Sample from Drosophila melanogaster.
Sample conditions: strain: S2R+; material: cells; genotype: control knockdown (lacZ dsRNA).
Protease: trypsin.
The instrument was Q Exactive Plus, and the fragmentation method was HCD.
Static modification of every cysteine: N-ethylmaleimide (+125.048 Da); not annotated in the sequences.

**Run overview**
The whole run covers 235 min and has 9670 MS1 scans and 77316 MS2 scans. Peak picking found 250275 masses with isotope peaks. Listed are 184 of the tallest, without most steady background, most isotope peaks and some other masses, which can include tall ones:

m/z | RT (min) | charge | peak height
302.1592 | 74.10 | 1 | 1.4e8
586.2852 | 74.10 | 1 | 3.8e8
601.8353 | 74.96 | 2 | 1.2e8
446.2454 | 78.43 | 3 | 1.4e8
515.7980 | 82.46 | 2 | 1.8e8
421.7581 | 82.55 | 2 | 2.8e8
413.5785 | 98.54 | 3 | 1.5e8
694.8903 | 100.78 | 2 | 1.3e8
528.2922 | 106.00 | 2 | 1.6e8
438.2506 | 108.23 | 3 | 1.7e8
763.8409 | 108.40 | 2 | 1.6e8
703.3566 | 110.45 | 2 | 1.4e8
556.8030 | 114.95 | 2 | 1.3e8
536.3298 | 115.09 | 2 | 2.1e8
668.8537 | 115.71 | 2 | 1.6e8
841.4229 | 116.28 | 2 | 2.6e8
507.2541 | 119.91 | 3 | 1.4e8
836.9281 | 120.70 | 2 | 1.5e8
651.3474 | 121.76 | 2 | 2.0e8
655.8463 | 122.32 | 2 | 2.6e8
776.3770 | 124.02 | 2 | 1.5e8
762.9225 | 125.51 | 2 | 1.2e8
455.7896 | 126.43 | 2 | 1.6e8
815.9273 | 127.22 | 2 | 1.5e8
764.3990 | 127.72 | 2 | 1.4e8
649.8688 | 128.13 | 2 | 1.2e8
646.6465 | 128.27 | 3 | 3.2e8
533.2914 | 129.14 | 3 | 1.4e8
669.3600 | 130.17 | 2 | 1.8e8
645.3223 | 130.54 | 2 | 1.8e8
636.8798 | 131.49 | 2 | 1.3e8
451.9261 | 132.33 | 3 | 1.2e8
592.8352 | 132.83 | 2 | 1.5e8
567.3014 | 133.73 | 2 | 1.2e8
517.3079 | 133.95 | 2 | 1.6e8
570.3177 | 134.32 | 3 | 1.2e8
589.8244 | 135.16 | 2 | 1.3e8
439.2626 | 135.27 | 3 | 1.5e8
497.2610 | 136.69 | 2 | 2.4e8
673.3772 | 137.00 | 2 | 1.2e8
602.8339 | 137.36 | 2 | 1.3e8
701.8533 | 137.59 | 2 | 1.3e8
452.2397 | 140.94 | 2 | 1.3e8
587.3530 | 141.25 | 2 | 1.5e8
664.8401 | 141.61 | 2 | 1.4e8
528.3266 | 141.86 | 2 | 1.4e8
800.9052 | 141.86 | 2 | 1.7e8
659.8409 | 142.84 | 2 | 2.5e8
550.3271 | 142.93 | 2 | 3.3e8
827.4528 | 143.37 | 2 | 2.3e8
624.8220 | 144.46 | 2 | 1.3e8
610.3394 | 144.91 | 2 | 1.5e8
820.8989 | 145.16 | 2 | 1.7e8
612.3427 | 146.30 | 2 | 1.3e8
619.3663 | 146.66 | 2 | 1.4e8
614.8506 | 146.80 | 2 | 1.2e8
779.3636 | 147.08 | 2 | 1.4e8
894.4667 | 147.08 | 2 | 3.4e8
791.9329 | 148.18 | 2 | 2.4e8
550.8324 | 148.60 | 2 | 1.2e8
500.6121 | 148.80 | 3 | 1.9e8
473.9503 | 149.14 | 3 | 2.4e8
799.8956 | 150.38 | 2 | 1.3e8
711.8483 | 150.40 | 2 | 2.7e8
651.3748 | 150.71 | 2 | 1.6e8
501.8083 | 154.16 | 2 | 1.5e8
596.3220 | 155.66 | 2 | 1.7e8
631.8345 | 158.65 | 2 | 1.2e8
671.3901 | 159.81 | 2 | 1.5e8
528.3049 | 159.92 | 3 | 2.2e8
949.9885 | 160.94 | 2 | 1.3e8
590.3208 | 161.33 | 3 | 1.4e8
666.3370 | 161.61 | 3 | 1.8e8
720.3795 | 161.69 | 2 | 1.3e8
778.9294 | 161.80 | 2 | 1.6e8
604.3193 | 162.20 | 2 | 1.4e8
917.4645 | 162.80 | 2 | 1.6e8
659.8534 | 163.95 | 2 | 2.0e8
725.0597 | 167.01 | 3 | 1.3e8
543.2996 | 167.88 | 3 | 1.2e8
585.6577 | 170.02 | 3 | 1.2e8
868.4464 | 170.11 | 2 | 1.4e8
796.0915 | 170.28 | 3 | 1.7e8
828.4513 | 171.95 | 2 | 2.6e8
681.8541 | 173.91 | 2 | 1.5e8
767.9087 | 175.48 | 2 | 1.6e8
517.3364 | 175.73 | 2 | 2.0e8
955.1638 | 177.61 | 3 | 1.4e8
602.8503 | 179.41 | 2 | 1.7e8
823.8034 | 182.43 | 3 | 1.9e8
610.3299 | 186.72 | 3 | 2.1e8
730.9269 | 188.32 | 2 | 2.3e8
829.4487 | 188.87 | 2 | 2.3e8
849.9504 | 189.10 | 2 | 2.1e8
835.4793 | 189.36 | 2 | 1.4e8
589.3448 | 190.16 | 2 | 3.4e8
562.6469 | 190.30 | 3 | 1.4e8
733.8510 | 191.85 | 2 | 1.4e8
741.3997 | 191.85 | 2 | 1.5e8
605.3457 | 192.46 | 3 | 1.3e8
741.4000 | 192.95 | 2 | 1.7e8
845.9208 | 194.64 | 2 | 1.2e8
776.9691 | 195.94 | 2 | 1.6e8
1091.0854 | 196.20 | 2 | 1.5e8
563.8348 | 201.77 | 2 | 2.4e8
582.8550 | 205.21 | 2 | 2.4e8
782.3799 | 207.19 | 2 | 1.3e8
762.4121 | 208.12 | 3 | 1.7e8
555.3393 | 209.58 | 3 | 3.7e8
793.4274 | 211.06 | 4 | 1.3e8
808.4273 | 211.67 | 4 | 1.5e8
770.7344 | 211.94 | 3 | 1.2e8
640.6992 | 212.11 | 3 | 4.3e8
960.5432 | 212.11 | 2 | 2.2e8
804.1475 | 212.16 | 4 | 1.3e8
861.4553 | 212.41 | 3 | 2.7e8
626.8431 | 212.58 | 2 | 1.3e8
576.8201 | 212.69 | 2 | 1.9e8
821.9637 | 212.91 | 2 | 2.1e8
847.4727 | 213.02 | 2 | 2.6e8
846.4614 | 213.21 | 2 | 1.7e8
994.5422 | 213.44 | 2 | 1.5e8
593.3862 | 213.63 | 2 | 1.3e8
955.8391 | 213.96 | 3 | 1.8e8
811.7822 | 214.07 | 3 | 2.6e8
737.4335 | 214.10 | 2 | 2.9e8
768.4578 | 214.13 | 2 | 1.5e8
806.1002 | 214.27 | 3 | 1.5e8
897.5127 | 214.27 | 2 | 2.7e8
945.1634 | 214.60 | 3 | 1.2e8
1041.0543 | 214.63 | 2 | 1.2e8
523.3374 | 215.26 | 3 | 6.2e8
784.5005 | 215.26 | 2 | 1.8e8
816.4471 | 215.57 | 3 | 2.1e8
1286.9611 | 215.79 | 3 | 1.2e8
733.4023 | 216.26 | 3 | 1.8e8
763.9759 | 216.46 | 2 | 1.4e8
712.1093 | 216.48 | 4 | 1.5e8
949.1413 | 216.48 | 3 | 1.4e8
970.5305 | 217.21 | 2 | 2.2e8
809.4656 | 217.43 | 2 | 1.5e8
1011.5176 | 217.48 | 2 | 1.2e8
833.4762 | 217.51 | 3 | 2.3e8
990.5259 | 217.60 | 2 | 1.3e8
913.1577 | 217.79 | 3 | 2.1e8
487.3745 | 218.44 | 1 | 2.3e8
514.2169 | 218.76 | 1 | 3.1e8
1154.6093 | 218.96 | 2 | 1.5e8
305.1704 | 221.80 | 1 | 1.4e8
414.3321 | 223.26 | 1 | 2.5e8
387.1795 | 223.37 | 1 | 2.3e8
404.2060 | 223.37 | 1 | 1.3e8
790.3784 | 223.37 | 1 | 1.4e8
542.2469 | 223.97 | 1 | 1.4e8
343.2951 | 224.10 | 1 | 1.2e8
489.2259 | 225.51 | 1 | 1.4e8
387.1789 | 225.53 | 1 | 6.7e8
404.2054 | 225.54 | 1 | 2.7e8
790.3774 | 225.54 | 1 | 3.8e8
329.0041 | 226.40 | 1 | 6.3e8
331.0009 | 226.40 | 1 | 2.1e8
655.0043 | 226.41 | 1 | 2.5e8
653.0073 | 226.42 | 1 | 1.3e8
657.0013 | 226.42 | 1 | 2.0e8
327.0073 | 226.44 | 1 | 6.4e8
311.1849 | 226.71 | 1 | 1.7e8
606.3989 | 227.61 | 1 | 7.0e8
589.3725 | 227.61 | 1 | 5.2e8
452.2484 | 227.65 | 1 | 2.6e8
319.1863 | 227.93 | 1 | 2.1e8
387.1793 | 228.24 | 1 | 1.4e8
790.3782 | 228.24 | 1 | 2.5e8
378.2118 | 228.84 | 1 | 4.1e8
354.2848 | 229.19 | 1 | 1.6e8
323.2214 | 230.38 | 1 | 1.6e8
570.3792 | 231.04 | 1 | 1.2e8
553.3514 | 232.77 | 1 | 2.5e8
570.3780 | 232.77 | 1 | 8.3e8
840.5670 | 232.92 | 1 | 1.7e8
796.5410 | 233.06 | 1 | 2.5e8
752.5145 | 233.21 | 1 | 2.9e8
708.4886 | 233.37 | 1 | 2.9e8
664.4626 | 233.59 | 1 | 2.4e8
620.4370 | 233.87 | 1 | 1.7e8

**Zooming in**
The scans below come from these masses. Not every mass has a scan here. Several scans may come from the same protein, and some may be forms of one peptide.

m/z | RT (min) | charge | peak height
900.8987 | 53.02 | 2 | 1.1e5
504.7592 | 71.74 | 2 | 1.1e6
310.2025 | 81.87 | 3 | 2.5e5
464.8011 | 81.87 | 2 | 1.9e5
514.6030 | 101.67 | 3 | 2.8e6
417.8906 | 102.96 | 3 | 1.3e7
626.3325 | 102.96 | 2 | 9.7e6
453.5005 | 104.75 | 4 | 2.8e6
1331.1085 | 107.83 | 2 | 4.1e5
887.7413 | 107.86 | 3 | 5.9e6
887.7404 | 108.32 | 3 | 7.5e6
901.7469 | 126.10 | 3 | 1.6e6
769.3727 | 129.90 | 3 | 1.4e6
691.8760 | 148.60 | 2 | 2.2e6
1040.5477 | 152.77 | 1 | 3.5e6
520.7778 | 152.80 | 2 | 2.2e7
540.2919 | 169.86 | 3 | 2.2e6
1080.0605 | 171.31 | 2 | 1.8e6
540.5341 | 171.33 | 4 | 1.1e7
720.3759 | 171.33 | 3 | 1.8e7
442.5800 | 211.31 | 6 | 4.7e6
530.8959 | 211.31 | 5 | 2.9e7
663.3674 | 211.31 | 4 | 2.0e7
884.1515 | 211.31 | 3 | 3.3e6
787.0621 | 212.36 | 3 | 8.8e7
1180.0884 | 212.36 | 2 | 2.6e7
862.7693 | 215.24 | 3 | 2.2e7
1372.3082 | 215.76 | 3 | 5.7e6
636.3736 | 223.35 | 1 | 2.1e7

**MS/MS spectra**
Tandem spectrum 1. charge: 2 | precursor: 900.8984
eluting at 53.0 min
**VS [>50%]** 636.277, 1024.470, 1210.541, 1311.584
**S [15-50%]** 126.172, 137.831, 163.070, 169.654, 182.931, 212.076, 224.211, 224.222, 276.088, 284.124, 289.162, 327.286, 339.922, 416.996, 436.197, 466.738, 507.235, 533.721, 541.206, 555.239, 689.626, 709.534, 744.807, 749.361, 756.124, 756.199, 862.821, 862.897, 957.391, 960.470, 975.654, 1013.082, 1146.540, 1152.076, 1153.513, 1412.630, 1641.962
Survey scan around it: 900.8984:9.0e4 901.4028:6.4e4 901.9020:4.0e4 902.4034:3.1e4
Best hit: ATESTTGESSTIEAM[Oxidation]GGR (99%)
Peaks accounted for:
1210.541: y12
1024.470: y10
1311.584: y13
636.277: y6
1153.513: y11
507.235: y5
1412.630: y14
749.361: y7
1146.540: y12-CH4SO
436.197: y4
960.470: y10-CH4SO
289.162: y3
284.124: b3-H2O

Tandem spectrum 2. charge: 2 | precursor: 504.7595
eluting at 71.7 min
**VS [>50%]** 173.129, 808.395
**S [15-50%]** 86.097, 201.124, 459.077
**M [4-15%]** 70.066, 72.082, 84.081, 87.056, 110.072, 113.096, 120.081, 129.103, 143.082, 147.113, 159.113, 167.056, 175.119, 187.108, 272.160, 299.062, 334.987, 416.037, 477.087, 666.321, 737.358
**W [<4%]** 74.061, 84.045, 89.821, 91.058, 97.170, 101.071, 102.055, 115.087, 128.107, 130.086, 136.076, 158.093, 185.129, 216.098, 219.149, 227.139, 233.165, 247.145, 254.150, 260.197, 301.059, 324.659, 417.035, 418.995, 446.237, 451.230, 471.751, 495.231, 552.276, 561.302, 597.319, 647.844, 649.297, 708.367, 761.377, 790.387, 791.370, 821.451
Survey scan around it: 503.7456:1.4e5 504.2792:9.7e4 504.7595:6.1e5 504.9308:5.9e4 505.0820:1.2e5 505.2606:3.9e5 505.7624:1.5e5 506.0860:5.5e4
Best hit: SIAANTFER (99%)
Peaks accounted for:
173.129: a2
808.395: y7
201.124: b2
86.097: Imm-L/I
737.358: y6
666.321: y5
272.160: b3
120.081: Imm-F
175.119: y1
87.056: Imm-N
143.082: int(AA)
552.276: y4
451.230: y3
115.087: int(AA-CO)
74.061: Imm-T
84.045: Imm-E-H2O
102.055: Imm-E
791.370: y7-NH3
216.098: int(NT)
254.150: b3-H2O
649.297: y5-NH3
324.659: y5-H2O^2+
185.129: int(IA)
790.387: y7-H2O
158.093: y1-NH3

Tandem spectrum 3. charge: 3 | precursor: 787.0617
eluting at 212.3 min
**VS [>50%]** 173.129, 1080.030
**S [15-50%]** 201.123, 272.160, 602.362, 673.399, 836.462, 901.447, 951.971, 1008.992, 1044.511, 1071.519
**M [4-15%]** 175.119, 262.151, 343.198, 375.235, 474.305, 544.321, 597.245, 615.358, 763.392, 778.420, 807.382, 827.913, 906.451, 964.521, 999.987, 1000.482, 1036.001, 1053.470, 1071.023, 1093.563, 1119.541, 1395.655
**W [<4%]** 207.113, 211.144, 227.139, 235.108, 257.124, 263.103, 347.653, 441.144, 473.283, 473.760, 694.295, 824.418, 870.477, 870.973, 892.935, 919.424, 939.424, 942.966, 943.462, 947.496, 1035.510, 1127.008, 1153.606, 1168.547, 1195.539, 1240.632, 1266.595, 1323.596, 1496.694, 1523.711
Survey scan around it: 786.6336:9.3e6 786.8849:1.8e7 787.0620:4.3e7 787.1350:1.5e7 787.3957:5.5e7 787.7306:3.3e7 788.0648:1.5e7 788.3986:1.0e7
Compared with scan 2, this peptide measures about 1350.66 Da heavier. Shared peaks include scan 2's b2, b3 and y1.
Best hit: SIAANTFEREFEQYAQVLSR (99%)
Peaks accounted for:
1080.030: y18^2+
173.129: a2
1008.992: y16^2+
1044.511: y17^2+
201.123: b2
673.399: y6
272.160: b3
901.447: y14^2+
951.971: y15^2+
836.462: y7
1071.519: y18-NH3^2+
602.362: y5
964.521: y8
1000.482: y16-NH3^2+
474.305: y4
375.235: y3
827.913: y13^2+
262.151: y2
1071.023: y18-H2O^2+
1036.001: y17-NH3^2+
1093.563: y9
763.392: y12^2+
1395.655: b12
1119.541: b10
999.987: y16-H2O^2+
175.119: y1
343.198: b4
1523.711: b13
1035.510: y17-H2O^2+
943.462: y15-NH3^2+
473.760: y8-H2O^2+
257.124: int(AAN)
1240.632: y10
947.496: y8-NH3
942.966: y15-H2O^2+
207.113: int(YA-CO)
892.935: y14-NH3^2+
235.108: int(YA)
Probable co-eluting peptide: RCPDPLVFDVNDPM[Oxidation]HLDFIYAAANLR, 4+, precursor 786.63. Ions: y4 473.283, y5 544.321, b4 597.245, y6 615.358, b5 694.295, y7 778.420, b6 807.382, b7 906.451, y10 1153.606, b9 1168.547

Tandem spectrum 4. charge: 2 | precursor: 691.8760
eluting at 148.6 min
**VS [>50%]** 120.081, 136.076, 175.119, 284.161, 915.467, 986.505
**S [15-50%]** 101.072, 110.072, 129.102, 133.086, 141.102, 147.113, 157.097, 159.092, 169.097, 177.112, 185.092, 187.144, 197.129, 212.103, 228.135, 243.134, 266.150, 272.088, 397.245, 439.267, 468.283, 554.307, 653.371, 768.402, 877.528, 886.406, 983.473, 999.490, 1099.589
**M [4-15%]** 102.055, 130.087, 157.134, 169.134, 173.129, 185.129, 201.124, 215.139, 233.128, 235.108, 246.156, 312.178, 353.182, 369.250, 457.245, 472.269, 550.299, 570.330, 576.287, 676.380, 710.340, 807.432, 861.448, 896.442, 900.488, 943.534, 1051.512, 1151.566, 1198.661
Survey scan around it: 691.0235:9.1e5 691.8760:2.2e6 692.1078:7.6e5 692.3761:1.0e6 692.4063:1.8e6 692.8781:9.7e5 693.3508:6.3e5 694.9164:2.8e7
Best hit: SPVLAFDVIEHR (99%)
Peaks accounted for:
120.081: Imm-F
986.505: y8
284.161: b3
915.467: y7
175.119: y1
1099.589: y9
185.092: b2
110.072: Imm-H
397.245: b4
768.402: y6
653.371: y5
468.283: b5
197.129: int(PV)
157.097: a2
266.150: b3-H2O
243.134: int(IE)
554.307: y4
312.178: y2
102.055: Imm-E
369.250: a4
185.129: int(LA)
157.134: int(LA-CO)
215.139: int(IE-CO)
550.299: y9^2+
169.134: int(PV-CO)
1198.661: y10

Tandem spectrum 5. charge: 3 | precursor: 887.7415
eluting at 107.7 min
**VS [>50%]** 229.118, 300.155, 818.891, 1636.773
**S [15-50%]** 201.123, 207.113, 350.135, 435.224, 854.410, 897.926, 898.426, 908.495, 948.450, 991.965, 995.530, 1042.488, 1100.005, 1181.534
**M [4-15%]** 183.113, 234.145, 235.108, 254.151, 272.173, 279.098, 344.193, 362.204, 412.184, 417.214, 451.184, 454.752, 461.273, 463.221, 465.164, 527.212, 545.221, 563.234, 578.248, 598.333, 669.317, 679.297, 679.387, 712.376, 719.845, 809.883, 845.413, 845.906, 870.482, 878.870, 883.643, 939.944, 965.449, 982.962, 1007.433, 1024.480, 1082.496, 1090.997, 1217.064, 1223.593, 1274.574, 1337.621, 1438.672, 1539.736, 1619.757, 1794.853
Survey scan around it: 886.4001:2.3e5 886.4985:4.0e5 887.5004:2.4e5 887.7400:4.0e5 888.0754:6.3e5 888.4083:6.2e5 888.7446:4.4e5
Best hit: LDAYDTSTSAPTTNCSPVNHVQSK (99%)
Peaks accounted for:
818.891: y14^2+
229.118: b2
300.155: b3
1636.773: y14
1100.005: y20^2+
991.965: y18^2+
854.410: y15^2+
1042.488: y19^2+
908.495: y8
948.450: y17^2+
898.426: y16^2+ isotope
435.224: a4
995.530: y9
207.113: int(AY-CO)
201.123: a2
897.926: y16^2+
350.135: int(DAY)
1181.534: y21^2+
1337.621: y11
1438.672: y12
1090.997: y20-H2O^2+
809.883: y14-H2O^2+
712.376: y6
461.273: y4
362.204: y3
598.333: y5
465.164: int(DAYD)
578.248: b5
1274.574: y23^2+
454.752: y8^2+
1223.593: y10
235.108: int(AY)
719.845: y12^2+
1217.064: y22^2+
845.906: y15-NH3^2+
234.145: y2
679.297: b6
279.098: int(YD)
1619.757: y14-NH3
1539.736: y13
451.184: int(AYDT)
982.962: y18-H2O^2+
1794.853: y16
463.221: b4
845.413: y15-H2O^2+
344.193: y3-H2O
939.944: y17-NH3^2+
669.317: y11^2+
1007.433: b10-H2O

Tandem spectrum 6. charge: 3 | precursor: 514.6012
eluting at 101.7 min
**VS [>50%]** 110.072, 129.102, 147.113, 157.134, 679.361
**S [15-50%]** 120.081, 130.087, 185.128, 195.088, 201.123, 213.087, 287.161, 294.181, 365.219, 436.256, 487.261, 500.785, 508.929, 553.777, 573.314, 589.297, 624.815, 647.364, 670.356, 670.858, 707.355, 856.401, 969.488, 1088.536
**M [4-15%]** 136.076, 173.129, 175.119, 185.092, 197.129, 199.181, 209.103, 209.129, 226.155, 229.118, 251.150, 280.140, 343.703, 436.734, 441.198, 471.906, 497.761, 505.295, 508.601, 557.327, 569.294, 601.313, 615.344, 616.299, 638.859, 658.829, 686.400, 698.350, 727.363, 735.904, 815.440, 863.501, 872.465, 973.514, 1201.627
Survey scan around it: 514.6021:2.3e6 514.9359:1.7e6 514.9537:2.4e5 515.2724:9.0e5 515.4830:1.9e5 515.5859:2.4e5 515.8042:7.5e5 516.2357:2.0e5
Best hit: KPDLDTGELHAAFK (99%)
Peaks accounted for:
129.102: y1-H2O
110.072: Imm-H
147.113: y1
707.355: y13^2+
508.929: precursor-NH3^3+
436.256: y4
130.087: y1-NH3
287.161: y5^2+
213.087: int(PD)
573.314: y5
856.401: b8
120.081: Imm-F
624.815: b12^2+
294.181: y2
589.297: b11^2+
201.123: int(DL-CO)
969.488: b9
487.261: y9^2+
365.219: y3
1088.536: y10
553.777: b10^2+
508.601: precursor-H2O^3+
658.829: y12^2+
343.703: y6^2+
973.514: y9
226.155: b2
471.906: y13^3+
727.363: b7
441.198: int(PDLD)
569.294: b5
698.350: b13^2+
601.313: y11^2+
872.465: y8
1201.627: y11
229.118: int(DL)
686.400: y6
251.150: int(LH)
185.092: int(PD-CO)
815.440: y7
209.129: b2-NH3
616.299: b12-NH3^2+
209.103: int(HA)
280.140: int(HAA)
436.734: y8^2+

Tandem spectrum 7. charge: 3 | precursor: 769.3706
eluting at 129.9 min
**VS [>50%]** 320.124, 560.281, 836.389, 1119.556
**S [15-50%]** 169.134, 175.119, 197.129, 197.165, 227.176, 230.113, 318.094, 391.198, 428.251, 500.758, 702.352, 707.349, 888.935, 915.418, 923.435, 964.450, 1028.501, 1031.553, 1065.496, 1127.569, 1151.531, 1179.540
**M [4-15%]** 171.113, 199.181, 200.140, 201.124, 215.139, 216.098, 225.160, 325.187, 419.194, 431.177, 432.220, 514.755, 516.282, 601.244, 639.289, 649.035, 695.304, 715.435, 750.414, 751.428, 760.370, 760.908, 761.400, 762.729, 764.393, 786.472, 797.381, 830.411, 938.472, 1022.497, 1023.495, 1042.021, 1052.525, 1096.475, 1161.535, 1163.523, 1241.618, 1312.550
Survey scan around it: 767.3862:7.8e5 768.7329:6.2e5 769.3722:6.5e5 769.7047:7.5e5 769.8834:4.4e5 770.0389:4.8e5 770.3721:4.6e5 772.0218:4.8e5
Best hit: SDDLVDRNLVNTQEFQQER (99%)
Peaks accounted for:
560.281: y4
836.389: y6
1179.540: y9
707.349: y5
428.251: int(LVNT)
1127.569: b10
1028.501: b9
175.119: y1
318.094: b3
964.450: y7
888.935: y14^2+
915.418: b8
1065.496: y8
432.220: y3
514.755: b9^2+
938.472: y15^2+
1241.618: b11
1052.525: y17^2+
1161.535: y9-H2O
431.177: b4

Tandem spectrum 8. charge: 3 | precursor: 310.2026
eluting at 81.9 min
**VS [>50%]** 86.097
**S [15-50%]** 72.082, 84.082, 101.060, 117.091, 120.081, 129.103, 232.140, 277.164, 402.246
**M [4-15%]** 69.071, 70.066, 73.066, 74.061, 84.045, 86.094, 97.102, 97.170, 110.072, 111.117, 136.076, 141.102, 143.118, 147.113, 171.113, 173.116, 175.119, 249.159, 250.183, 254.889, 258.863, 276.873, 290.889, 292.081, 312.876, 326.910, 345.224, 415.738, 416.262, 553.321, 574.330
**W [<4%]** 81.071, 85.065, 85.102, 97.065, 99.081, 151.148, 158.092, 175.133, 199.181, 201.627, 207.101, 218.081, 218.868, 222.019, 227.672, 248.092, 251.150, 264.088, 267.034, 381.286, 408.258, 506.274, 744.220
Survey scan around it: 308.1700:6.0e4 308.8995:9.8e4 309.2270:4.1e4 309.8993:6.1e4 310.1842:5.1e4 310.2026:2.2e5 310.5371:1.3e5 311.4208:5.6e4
Best hit: LKLTAGLGR (99%)
Peaks accounted for:
86.097: Imm-L/I
232.140: y2
402.246: y4
84.082: Imm-K-NH3
175.119: y1
345.224: y3
173.116: y3^2+
574.330: y6
74.061: Imm-T
158.092: y1-NH3
408.258: y8^2+
201.627: y4^2+

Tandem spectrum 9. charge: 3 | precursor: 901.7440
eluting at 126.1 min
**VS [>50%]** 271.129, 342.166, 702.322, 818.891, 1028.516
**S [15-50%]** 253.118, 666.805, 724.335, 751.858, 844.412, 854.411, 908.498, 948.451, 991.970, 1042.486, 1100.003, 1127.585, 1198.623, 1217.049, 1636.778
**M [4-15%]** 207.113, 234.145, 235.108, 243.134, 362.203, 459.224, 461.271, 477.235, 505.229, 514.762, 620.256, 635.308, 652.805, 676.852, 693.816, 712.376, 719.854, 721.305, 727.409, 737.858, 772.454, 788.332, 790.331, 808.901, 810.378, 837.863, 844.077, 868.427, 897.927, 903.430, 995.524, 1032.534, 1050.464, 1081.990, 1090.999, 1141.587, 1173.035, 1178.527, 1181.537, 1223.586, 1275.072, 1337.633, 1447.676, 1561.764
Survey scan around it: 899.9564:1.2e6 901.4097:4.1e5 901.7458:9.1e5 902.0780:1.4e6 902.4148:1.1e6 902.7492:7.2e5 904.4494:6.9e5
Against scan 5, this peptide measures about 42.01 Da heavier. Shared peaks include that scan's y15^2+, y16^2+, y17^2+, y18^2+, y19^2+, y20^2+, y21^2+ and y22^2+. Shifted by that mass: that scan's b2 to 271.129, b3 to 342.166, b4 to 505.229, b5 to 620.256, b6 to 721.305.
Best hit: [Acetyl]-LDAYDTSTSAPTTNCSPVNHVQSK (85%)
Peaks accounted for:
818.891: y14^2+
342.166: b3
271.129: b2
1636.778: y14
854.411: y15^2+
1100.003: y20^2+
253.118: b2-H2O
991.970: y18^2+
908.498: y8
948.451: y17^2+
1042.486: y19^2+
1217.049: y22^2+
897.927: y16^2+
243.134: a2
1181.537: y21^2+
810.378: y14-NH3^2+
712.376: y6
721.305: b6
1223.586: y10
620.256: b5
362.203: y3
995.524: y9
234.145: y2
477.235: a4
461.271: y4
505.229: b4
1090.999: y20-H2O^2+
235.108: int(AY)
1337.633: y11
207.113: int(AY-CO)
1173.035: y21-NH3^2+
790.331: b7-H2O

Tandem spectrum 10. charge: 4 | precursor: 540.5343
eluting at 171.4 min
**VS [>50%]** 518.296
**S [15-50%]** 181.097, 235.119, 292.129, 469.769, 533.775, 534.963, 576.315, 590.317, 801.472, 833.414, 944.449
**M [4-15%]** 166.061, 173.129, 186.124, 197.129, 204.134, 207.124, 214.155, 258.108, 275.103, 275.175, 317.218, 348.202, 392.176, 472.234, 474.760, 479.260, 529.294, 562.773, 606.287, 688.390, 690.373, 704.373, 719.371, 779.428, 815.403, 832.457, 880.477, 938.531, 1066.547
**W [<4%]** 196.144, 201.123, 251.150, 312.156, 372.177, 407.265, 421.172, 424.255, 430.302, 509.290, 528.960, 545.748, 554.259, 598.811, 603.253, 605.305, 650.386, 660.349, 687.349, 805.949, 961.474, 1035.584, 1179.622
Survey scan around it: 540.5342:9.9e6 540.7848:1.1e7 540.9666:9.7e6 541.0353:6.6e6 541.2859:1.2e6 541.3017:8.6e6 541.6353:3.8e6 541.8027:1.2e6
Best hit: YQEQPHLLDPHLEELLGK (99%)
Peaks accounted for:
518.296: y9^2+
469.769: y8^2+
801.472: y7
576.315: int(PHLLD)
292.129: b2
204.134: y2
275.103: b2-NH3
688.390: y6
562.773: b9^2+
719.371: int(PHLEEL)
606.287: int(PHLEE)
938.531: y8
317.218: y3
392.176: b6^2+
348.202: int(PHL)
186.124: y2-H2O
479.260: int(HLLD)
421.172: b3
554.259: b9-NH3^2+
430.302: y4
509.290: y9-H2O^2+
805.949: y14^2+
372.177: int(LEE)
1035.584: y9
Probable co-eluting peptide: QLSLLGETEKDFLK, 3+, precursor 540.97. Ions: y3 407.265, y5 650.386, y6 779.428, y7 880.477, y9 1066.547, y10 1179.622

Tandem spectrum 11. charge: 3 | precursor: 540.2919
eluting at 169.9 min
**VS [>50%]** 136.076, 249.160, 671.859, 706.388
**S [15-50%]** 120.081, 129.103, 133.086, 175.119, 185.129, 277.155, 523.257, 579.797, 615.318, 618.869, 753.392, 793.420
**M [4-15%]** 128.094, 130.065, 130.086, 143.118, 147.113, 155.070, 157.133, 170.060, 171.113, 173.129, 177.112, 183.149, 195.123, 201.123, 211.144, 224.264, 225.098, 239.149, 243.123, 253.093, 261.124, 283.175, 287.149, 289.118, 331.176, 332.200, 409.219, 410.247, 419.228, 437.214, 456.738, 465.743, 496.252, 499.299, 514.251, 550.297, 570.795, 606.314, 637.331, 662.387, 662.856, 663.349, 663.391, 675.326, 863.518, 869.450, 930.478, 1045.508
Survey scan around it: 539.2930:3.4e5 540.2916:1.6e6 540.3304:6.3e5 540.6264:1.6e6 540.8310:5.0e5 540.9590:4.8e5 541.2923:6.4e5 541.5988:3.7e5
Best hit: LYIALDHSPLSFSR (99%)
Peaks accounted for:
136.076: Imm-Y
249.160: a2
671.859: y12^2+
706.388: y6
615.318: y11^2+
277.155: b2
793.420: y7
120.081: Imm-F
753.392: y13^2+
523.257: y9^2+
579.797: y10^2+
175.119: y1
185.129: int(IA)
662.856: y12-H2O^2+
930.478: y8
465.743: y8^2+
211.144: int(PL)
225.098: int(HS)
1045.508: y9
183.149: int(PL-CO)
606.314: y11-H2O^2+
496.252: y4
456.738: y8-H2O^2+
173.129: int(LS-CO)
570.795: y10-H2O^2+
514.251: y9-H2O^2+
157.133: int(IA-CO)
663.349: y12-NH3^2+
253.093: int(DH)
437.214: int(ALDH)
201.123: int(LS)
409.219: y3

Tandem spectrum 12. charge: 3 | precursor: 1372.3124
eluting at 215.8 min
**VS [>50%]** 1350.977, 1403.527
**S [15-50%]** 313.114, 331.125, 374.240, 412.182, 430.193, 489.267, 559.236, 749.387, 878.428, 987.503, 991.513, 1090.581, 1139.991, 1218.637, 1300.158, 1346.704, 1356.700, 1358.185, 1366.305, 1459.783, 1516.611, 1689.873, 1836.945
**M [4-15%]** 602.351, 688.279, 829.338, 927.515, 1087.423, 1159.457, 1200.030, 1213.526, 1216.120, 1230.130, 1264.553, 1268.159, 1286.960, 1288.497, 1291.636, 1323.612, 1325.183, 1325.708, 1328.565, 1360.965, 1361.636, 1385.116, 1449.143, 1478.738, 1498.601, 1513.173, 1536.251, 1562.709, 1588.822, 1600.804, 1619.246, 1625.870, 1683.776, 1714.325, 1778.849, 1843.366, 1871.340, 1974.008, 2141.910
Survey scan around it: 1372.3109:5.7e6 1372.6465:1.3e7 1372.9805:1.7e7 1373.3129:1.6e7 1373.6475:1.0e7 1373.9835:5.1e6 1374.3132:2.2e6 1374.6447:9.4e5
Best hit: [Acetyl]-SNSVEECKDEDLPANTLEHFTELQQVLEM[Oxidation]IDNIK (99%)
Peaks accounted for:
1350.977: precursor-CH4SO^3+
1403.527: b11
1300.158: y22^2+
412.182: b4-H2O
374.240: y3
313.114: b3-H2O
991.513: y8
1356.700: y23^2+
1516.611: b12
1366.305: precursor-H2O^3+
489.267: y4
430.193: b4
1689.873: y14
878.428: y7
331.125: b3
987.503: y16^2+
1139.991: b19^2+
559.236: b5
749.387: y6
1836.945: y15
1459.783: y12
1090.581: y9
1346.704: y11
1218.637: y10
1449.143: b24^2+
1159.457: b9
1213.526: b20^2+
1268.159: y22-CH4SO^2+
1328.565: b22^2+
2141.910: b18
602.351: y5
1385.116: b23^2+
1288.497: b10
1513.173: b25^2+
1562.709: b26^2+
1871.340: b31^2+
1683.776: b28^2+
1588.822: y13
688.279: b6
1536.251: y26^2+
1843.366: y30^2+
1974.008: y16
1619.246: b27^2+
1625.870: y14-CH4SO
1478.738: y25^2+
927.515: y8-CH4SO
1291.636: y22-NH3^2+
1216.120: y20^2+
1714.325: y28^2+
1778.849: y29^2+
1498.601: b12-H2O

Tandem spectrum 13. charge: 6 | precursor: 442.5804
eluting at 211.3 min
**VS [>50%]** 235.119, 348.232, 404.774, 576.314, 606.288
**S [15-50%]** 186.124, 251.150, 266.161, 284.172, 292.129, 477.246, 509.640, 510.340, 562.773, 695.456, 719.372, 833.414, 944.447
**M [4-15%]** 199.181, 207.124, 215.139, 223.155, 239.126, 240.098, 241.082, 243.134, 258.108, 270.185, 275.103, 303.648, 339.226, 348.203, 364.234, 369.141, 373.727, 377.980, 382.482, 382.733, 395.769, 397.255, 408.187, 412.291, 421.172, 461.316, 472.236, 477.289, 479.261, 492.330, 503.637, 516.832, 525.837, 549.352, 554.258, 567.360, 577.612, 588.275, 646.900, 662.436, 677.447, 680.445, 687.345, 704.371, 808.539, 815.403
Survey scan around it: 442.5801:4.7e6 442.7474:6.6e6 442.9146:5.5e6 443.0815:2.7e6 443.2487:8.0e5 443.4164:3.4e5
Relative to scan 10, this peptide measures about 491.33 Da heavier. Shared peaks include that scan's b2, b3 and b9^2+. Moved by the same mass: scan 10's y2 to 695.456 (y6 here), y3 to 808.539 (y7 here).
Best hit: YQEQPHLLDPHLEELLGKLLHK (99%)
Peaks accounted for:
404.774: y7^2+
576.314: int(PHLLD)
348.232: y6^2+
606.288: int(PHLEE)
292.129: b2
695.456: y6
510.340: y4
477.246: int(PHLE)
284.172: y2
719.372: int(PHLEEL)
509.640: y13^3+
562.773: b9^2+
266.161: y2-H2O
275.103: b2-NH3
479.261: int(HLLD)
348.203: int(PHL)
397.255: y3
461.316: y8^2+
421.172: b3
364.234: int(HLL)
492.330: y4-H2O
554.258: b9-NH3^2+
808.539: y7
477.289: y12^3+
270.185: y7^3+
525.837: y9^2+
516.832: y9-H2O^2+
412.291: int(LLGK)
646.900: y11^2+

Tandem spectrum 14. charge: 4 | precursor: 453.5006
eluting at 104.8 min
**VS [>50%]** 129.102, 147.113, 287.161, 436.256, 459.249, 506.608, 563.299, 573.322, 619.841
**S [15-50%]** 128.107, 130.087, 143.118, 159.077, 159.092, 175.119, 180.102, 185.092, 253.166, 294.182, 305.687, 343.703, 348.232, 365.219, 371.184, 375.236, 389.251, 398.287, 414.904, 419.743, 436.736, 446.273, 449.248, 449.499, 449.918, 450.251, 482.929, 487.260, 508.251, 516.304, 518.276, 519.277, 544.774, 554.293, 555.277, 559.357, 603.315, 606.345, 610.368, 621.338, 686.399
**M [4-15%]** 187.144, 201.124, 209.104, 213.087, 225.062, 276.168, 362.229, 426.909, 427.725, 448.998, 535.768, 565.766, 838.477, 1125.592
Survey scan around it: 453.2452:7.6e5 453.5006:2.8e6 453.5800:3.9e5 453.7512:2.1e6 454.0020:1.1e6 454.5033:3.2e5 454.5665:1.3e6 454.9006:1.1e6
Compared with scan 6, this peptide measures about 269.19 Da heavier. The peaks in common include scan 6's y2, y3, y4, y5^2+, y6, y6^2+, y8^2+ and y9^2+. Shifted by that mass: that scan's b5 to 838.477 (b7 here), b8 to 1125.592 (b10 here).
Best hit: IRKPDLDTGELHAAFK (99%)
Peaks accounted for:
129.102: y1-H2O
459.249: b12^3+
563.299: b10^2+
619.841: b11^2+
436.256: y4
287.161: y5^2+
147.113: y1
506.608: b14^3+
130.087: y1-NH3
343.703: y6^2+
610.368: b5
305.687: b5^2+
294.182: y2
419.743: b7^2+
482.929: b13^3+
487.260: y9^2+
365.219: y3
185.092: int(PD-CO)
253.166: b2-NH3
436.736: y8^2+
449.248: precursor-NH3^4+
554.293: b10-H2O^2+
544.774: y10^2+
686.399: y6
449.499: precursor-NH3^4+ isotope
398.287: b3
159.077: int(TG)
1125.592: b10
362.229: b6^2+
427.725: y8-H2O^2+
535.768: y10-H2O^2+
209.104: int(HA)
213.087: int(PD)
838.477: b7
448.998: precursor-H2O^4+

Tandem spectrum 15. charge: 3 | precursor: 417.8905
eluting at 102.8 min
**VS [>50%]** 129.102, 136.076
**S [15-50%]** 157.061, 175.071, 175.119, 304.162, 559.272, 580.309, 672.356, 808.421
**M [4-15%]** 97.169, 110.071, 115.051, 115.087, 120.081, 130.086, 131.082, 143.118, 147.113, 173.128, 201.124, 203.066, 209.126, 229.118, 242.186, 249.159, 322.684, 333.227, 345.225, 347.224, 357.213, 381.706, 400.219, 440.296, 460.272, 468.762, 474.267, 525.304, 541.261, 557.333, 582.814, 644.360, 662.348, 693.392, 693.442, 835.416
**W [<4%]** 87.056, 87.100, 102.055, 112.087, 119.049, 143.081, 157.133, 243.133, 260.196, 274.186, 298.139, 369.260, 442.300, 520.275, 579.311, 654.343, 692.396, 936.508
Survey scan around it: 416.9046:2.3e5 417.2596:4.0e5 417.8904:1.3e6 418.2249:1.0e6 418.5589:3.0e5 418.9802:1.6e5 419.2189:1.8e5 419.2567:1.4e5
Best hit: SDIKDLYLER (99%)
Peaks accounted for:
136.076: Imm-Y
175.119: y1
304.162: y2
808.421: y6
672.356: b6
580.309: y4
559.272: b5
175.071: a2
468.762: y7^2+
203.066: b2
525.304: y8^2+
357.213: int(DIK)
201.124: int(DI-CO)
541.261: b5-H2O
400.219: y3-NH3
693.392: y5
582.814: y9^2+
209.126: y3^2+
242.186: int(IK)
835.416: b7
229.118: int(DI)
644.360: a6
936.508: y7
243.133: int(LE)
102.055: Imm-E
654.343: b6-H2O
112.087: Imm-R-NH3
298.139: b3-H2O
520.275: int(KDLY)

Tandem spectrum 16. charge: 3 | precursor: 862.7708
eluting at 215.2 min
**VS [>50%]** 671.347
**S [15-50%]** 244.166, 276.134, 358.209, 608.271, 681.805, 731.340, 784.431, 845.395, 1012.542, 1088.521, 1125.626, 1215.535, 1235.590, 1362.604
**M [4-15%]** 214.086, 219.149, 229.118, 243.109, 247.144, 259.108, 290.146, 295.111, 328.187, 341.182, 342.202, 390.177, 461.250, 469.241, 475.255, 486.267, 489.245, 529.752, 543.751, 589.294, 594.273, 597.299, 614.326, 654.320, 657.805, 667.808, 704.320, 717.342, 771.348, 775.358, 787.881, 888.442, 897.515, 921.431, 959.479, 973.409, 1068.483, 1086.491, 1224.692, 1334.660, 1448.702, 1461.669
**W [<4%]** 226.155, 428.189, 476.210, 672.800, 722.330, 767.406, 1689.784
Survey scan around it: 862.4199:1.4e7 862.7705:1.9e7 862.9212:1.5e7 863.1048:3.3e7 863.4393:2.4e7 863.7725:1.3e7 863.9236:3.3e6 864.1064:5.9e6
Best hit: FM[Oxidation]PHELSDLEFVLDLLGQQNPK (99%)
Peaks accounted for:
671.347: y6
784.431: y7
1215.535: b10
681.805: b11^2+
608.271: b10^2+
1012.542: y9
1125.626: y10
1362.604: b11
244.166: y2
731.340: b12^2+
845.395: b14^2+
358.209: y3
897.515: y8
614.326: y5
1086.491: b9
486.267: y4
654.320: y6-NH3
328.187: int(VLD)
1461.669: b12
973.409: b8
1068.483: b9-H2O
475.255: int(FVLD)
219.149: int(FV-CO)
247.144: int(FV)
597.299: y5-NH3
787.881: b13^2+
469.241: y4-NH3
1224.692: y11
295.111: b2
341.182: y3-NH3
771.348: b6
243.109: int(QN)
229.118: int(DL)
543.751: b9^2+
342.202: int(LDL)
767.406: y7-NH3
428.189: int(GQQN)
672.800: b11-H2O^2+
1689.784: b14
722.330: b12-H2O^2+
226.155: y2-H2O

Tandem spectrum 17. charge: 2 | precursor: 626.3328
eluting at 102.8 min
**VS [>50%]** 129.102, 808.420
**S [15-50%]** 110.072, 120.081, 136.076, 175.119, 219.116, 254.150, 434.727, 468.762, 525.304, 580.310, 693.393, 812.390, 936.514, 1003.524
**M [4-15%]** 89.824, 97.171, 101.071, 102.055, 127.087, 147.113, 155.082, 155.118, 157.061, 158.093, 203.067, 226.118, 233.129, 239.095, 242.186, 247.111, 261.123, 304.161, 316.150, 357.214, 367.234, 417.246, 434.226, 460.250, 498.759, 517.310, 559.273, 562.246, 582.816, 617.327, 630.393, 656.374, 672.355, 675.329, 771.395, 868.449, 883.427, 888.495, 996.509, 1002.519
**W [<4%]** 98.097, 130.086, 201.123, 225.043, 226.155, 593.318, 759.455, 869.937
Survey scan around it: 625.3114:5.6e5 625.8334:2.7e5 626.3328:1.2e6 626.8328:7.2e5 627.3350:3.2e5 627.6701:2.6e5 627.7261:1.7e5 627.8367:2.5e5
Same neutral mass as scan 15, at another charge and at about the same time. Recurring here: scan 15's y2, y4, y5, y6, y7, y7^2+, y8^2+ and y9^2+.
Best hit: SDIKDLYLER (99%)
Peaks accounted for:
808.420: y6
525.304: y8^2+
175.119: y1
468.762: y7^2+
936.514: y7
693.393: y5
136.076: Imm-Y
580.310: y4
304.161: y2
242.186: int(IK)
203.067: b2
417.246: y3
460.250: y7-NH3^2+
559.273: b5
102.055: Imm-E
617.327: precursor-H2O^2+
582.816: y9^2+
158.093: y1-NH3
357.214: int(DIK)
316.150: b3
672.355: b6

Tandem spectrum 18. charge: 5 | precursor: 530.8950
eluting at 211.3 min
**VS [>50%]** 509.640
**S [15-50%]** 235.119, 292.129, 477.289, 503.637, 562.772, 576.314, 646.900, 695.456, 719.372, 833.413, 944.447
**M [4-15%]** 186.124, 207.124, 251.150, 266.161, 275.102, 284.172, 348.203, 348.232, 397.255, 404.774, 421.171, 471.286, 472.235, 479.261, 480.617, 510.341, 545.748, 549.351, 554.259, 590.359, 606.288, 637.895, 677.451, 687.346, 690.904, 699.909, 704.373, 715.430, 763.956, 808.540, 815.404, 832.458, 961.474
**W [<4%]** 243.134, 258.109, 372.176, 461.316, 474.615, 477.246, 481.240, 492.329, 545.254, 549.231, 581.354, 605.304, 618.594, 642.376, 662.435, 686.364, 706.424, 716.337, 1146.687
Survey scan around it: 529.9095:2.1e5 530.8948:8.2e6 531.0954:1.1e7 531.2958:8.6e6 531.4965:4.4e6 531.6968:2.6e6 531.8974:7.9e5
The same neutral mass as scan 13, in a different charge state and at about the same time. The peaks in common include that scan's y6, y6^2+, y7, y7^2+, y8^2+, y11^2+, y12^3+ and y13^3+.
Best hit: YQEQPHLLDPHLEELLGKLLHK (99%)
Peaks accounted for:
509.640: y13^3+
576.314: int(PHLLD)
235.119: int(PH)
292.129: b2
646.900: y11^2+
562.772: b9^2+
695.456: y6
719.372: int(PHLEEL)
477.289: y12^3+
606.288: int(PHLEE)
275.102: b2-NH3
715.430: y12^2+
554.259: b9-NH3^2+
207.124: int(PH-CO)
637.895: y11-H2O^2+
763.956: y13^2+
510.341: y4
808.540: y7
284.172: y2
421.171: b3
251.150: int(HL)
479.261: int(HLLD)
266.161: y2-H2O
348.203: int(PHL)
590.359: y10^2+
186.124: int(GK)
397.255: y3
404.774: y7^2+
348.232: y6^2+
372.176: int(LEE)
549.231: b4
258.109: int(QE)
477.246: int(PHLE)
243.134: int(LE)
492.329: y4-H2O
706.424: y12-H2O^2+
581.354: y10-H2O^2+
461.316: y8^2+

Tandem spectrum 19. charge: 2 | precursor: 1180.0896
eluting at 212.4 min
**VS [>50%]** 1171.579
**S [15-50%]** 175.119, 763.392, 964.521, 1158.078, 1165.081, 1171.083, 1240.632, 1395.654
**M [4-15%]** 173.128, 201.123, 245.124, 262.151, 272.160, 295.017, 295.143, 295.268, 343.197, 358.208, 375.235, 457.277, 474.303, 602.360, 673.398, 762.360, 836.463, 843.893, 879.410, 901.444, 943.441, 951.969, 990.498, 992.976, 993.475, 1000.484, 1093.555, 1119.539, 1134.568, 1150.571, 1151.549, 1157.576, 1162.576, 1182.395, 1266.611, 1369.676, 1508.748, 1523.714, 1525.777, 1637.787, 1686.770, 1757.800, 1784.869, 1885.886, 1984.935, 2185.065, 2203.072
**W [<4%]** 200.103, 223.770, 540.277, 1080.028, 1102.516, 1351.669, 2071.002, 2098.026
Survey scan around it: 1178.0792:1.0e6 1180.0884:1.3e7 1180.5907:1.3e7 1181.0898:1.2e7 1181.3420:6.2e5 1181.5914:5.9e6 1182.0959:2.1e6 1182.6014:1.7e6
The same neutral mass as scan 3, in a different charge state and at about the same time. Shared peaks include scan 3's y7, y8, y9, y10, y12^2+, y14^2+, y15^2+ and y18^2+.
Best hit: SIAANTFEREFEQYAQVLSR (99%)
Peaks accounted for:
1171.579: precursor-NH3^2+
763.392: y12^2+
1171.083: precursor-H2O^2+
964.521: y8
1395.654: b12
175.119: y1
1240.632: y10
2185.065: b19
375.235: y3
262.151: y2
1885.886: b16
673.398: y6
1369.676: y11
1119.539: b10
836.463: y7
272.160: b3
1523.714: b13
474.303: y4
201.123: b2
1686.770: b14
1093.555: y9
993.475: b17^2+ isotope
1757.800: b15
245.124: y2-NH3
990.498: b9
1266.611: b11
358.208: y3-NH3
602.360: y5
901.444: y14^2+
843.893: b14^2+
951.969: y15^2+
1508.748: y12-NH3
173.128: a2
457.277: y4-NH3
1984.935: b17
1637.787: y13-NH3
992.976: b17^2+
343.197: b4
1784.869: y14-NH3
1000.484: y16-NH3^2+
1525.777: y12
762.360: b13^2+
879.410: b15^2+
943.441: b16^2+
1080.028: y18^2+
1351.669: y11-H2O
1102.516: b10-NH3
540.277: b6-H2O
200.103: int(AQ)
2098.026: b18
2071.002: y17-NH3

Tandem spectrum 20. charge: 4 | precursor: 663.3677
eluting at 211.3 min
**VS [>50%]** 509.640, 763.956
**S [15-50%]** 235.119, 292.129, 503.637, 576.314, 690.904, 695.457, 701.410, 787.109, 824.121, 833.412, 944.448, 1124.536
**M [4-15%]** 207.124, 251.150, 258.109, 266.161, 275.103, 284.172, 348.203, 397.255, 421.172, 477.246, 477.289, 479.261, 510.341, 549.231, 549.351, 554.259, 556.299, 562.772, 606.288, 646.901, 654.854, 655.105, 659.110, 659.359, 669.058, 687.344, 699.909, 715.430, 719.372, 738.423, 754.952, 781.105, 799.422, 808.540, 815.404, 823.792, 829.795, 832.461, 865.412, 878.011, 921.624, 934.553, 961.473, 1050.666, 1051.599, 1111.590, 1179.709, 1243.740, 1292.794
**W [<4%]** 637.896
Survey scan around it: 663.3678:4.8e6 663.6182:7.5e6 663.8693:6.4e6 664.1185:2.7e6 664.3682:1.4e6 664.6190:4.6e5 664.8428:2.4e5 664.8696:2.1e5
Same neutral mass as scan 13, at another charge and at about the same time. Shared peaks include scan 13's y2, y3, y4, y6, y7, y11^2+, y12^3+ and y13^3+.
Best hit: YQEQPHLLDPHLEELLGKLLHK (90%)
Peaks accounted for:
763.956: y13^2+
509.640: y13^3+
1124.536: b9
235.119: int(PH)
292.129: b2
576.314: int(PHLLD)
695.457: y6
701.410: y18^3+
787.109: y20^3+
754.952: y13-H2O^2+
646.901: y11^2+
275.103: b2-NH3
808.540: y7
284.172: y2
1179.709: y10
719.372: int(PHLEEL)
562.772: b9^2+
606.288: int(PHLEE)
715.430: y12^2+
1292.794: y11
878.011: y15^2+
1051.599: y18^2+
934.553: y16^2+
421.172: b3
659.110: precursor-NH3^4+
477.289: y12^3+
207.124: int(PH-CO)
1050.666: y9
266.161: y2-H2O
921.624: y8
348.203: int(PHL)
510.341: y4
258.109: int(QE)
397.255: y3
554.259: b9-NH3^2+
659.359: precursor-NH3^4+ isotope
829.795: y21^3+
669.058: y17^3+
865.412: b14^2+
479.261: int(HLLD)
477.246: int(PHLE)
549.231: b4
251.150: int(HL)
637.896: y11-H2O^2+

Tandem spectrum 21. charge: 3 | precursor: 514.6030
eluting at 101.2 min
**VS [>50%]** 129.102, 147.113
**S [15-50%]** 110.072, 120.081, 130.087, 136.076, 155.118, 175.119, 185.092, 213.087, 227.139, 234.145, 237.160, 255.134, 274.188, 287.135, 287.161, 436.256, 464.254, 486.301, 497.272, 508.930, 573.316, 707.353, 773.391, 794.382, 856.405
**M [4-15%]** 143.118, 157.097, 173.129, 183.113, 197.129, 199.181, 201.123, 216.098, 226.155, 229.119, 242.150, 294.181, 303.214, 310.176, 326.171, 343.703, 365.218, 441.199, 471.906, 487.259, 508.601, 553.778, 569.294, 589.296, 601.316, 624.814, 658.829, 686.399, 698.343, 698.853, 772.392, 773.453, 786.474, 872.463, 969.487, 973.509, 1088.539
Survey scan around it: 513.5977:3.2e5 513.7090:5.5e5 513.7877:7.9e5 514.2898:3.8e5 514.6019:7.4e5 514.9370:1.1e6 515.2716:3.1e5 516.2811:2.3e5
Same precursor as scan 6 and at about the same time. Shared peaks include that scan's y8, y9, y9^2+, y10, y11^2+, y12^2+, y13^2+ and y13^3+.
Best hit: KPDLDTGELHAAFK (99%)
Peaks accounted for:
129.102: y1-H2O
147.113: y1
110.072: Imm-H
707.353: y13^2+
130.087: y1-NH3
120.081: Imm-F
508.930: precursor-NH3^3+
287.161: y5^2+
213.087: int(PD)
436.256: y4
573.316: y5
856.405: b8
185.092: int(PD-CO)
294.181: y2
589.296: b11^2+
624.814: b12^2+
686.399: y6
201.123: int(DL-CO)
872.463: y8
365.218: y3
553.778: b10^2+
969.487: b9
226.155: b2
441.199: int(PDLD)
508.601: precursor-H2O^3+
343.703: y6^2+
973.509: y9
698.343: b13^2+
569.294: b5
183.113: y3^2+
1088.539: y10
658.829: y12^2+
487.259: y9^2+
229.119: int(DL)
326.171: int(PDL)
601.316: y11^2+
471.906: y13^3+

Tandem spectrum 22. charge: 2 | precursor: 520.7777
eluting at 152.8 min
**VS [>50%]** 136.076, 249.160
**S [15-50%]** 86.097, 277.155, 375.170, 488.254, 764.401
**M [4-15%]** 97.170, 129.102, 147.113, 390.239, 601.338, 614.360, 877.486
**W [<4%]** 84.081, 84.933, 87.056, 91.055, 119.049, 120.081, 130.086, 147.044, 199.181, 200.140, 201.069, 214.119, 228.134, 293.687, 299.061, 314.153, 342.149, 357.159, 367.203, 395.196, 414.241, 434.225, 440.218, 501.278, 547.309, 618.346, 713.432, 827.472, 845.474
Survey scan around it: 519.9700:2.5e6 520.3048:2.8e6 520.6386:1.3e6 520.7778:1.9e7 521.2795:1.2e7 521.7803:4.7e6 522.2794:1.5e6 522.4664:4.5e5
Best hit: YLYIICK (99%)
Peaks accounted for:
136.076: Imm-Y
249.160: a2
764.401: y5
375.170: y2
86.097: Imm-L/I
277.155: b2
488.254: y3
601.338: y4
877.486: y6
147.113: y1
390.239: int(LYI)
129.102: y1-H2O
84.081: Imm-K-NH3
357.159: y2-H2O
342.149: int(IC)
440.218: b3
314.153: int(IC-CO)
130.086: y1-NH3
Probable co-eluting peptide: SRGSLLVNLALSAEK, 3+, precursor 519.97. Ions: y4 434.225, b5 501.278, y5 547.309, b6 614.360, y6 618.346, b7 713.432, b8 827.472, y8 845.474

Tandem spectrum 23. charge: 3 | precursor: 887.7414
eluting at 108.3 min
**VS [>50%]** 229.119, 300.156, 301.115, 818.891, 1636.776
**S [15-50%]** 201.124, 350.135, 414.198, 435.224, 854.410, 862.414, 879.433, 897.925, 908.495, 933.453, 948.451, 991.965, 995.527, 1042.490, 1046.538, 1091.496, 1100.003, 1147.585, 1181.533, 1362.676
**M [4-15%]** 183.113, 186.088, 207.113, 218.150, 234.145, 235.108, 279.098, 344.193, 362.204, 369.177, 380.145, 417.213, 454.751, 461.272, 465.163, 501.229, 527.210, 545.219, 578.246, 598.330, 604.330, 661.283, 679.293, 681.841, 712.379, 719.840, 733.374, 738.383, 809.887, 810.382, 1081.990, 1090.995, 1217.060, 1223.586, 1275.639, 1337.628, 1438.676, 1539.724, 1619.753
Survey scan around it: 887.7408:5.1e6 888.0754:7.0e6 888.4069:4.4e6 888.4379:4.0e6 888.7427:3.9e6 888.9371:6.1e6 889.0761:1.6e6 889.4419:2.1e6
The same precursor as scan 5. Shared peaks include scan 5's y15^2+, y16^2+, y17^2+, y18^2+, y19^2+, y20^2+, y21^2+ and y22^2+.
Best hit: LDAYDTSTSAPTTNCSPVNHVQSK (99%)
Peaks accounted for:
818.891: y14^2+
229.119: b2
300.156: b3
1636.776: y14
1100.003: y20^2+
991.965: y18^2+
908.495: y8
1042.490: y19^2+
897.925: y16^2+
948.451: y17^2+
854.410: y15^2+
1181.533: y21^2+
995.527: y9
350.135: int(DAY)
201.124: a2
414.198: int(PTTN)
1091.496: y20-NH3^2+
207.113: int(AY-CO)
1337.628: y11
362.204: y3
810.382: y14-NH3^2+
1223.586: y10
1217.060: y22^2+
578.246: b5
454.751: y8^2+
234.145: y2
461.272: y4
1090.995: y20-H2O^2+
712.379: y6
598.330: y5
1438.676: y12
1539.724: y13
465.163: int(DAYD)
235.108: int(AY)
809.887: y14-H2O^2+
279.098: int(YD)
1619.753: y14-NH3
719.840: y12^2+
344.193: y3-H2O
661.283: b6-H2O
380.145: int(YDT)
679.293: b6

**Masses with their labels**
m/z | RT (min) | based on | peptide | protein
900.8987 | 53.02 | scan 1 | ATESTTGESSTIEAM[Oxidation]GGR | Vps13B
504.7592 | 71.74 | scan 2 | SIAANTFER | Tbcd
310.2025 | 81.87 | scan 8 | LKLTAGLGR | Vps13B
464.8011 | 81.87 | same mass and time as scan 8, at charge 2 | LKLTAGLGR | Vps13B
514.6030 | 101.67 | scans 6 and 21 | KPDLDTGELHAAFK | Tbcd
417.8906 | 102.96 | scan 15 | SDIKDLYLER | Tbcd
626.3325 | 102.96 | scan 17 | SDIKDLYLER | Tbcd
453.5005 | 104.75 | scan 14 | IRKPDLDTGELHAAFK | Tbcd
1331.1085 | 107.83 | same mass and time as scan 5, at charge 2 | LDAYDTSTSAPTTNCSPVNHVQSK | Tbcd
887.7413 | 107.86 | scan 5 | LDAYDTSTSAPTTNCSPVNHVQSK | Tbcd
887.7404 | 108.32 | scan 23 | LDAYDTSTSAPTTNCSPVNHVQSK | Tbcd
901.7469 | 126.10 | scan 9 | [Acetyl]-LDAYDTSTSAPTTNCSPVNHVQSK | Tbcd
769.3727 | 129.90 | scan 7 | SDDLVDRNLVNTQEFQQER | Vps13B
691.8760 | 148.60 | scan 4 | SPVLAFDVIEHR | Vps13B
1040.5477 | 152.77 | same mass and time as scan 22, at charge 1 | YLYIICK | Tbcd
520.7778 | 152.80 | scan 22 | YLYIICK | Tbcd
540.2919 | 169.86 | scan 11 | LYIALDHSPLSFSR | Vps13B
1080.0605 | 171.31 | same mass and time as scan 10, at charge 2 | YQEQPHLLDPHLEELLGK | Tbcd
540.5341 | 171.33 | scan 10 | YQEQPHLLDPHLEELLGK | Tbcd
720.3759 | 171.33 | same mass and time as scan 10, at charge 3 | YQEQPHLLDPHLEELLGK | Tbcd
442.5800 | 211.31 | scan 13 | YQEQPHLLDPHLEELLGKLLHK | Tbcd
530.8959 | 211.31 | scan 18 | YQEQPHLLDPHLEELLGKLLHK | Tbcd
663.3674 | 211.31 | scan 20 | YQEQPHLLDPHLEELLGKLLHK | Tbcd
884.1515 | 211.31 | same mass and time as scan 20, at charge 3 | YQEQPHLLDPHLEELLGKLLHK | Tbcd
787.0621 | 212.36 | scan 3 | SIAANTFEREFEQYAQVLSR | Tbcd
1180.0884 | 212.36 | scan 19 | SIAANTFEREFEQYAQVLSR | Tbcd
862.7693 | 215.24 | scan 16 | FM[Oxidation]PHELSDLEFVLDLLGQQNPK | Tbcd
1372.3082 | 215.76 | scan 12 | [Acetyl]-SNSVEECKDEDLPANTLEHFTELQQVLEM[Oxidation]IDNIK | Tbcd
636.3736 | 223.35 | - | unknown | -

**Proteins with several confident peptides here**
- Scans 1, 4, 7, 8 and 11: 5 peptides of Vacuolar protein sorting 13B, isoform A (Vps13B, Q9VAD3). These scans cover residues 415-433, 473-484, 2479-2487, 2561-2578 and 3339-3352 of its 3731 residues.
- Scans 2, 3, 5, 6, 9, 10, 12, 13, 14, 15, 16, 17, 18, 19, 20, 21, 22 and 23: 11 peptides of Tubulin-specific chaperone D (Tbcd, Q9VQ78). These scans cover residues 2-100, 110-131, 159-182 and 218-227 of its 1189 residues.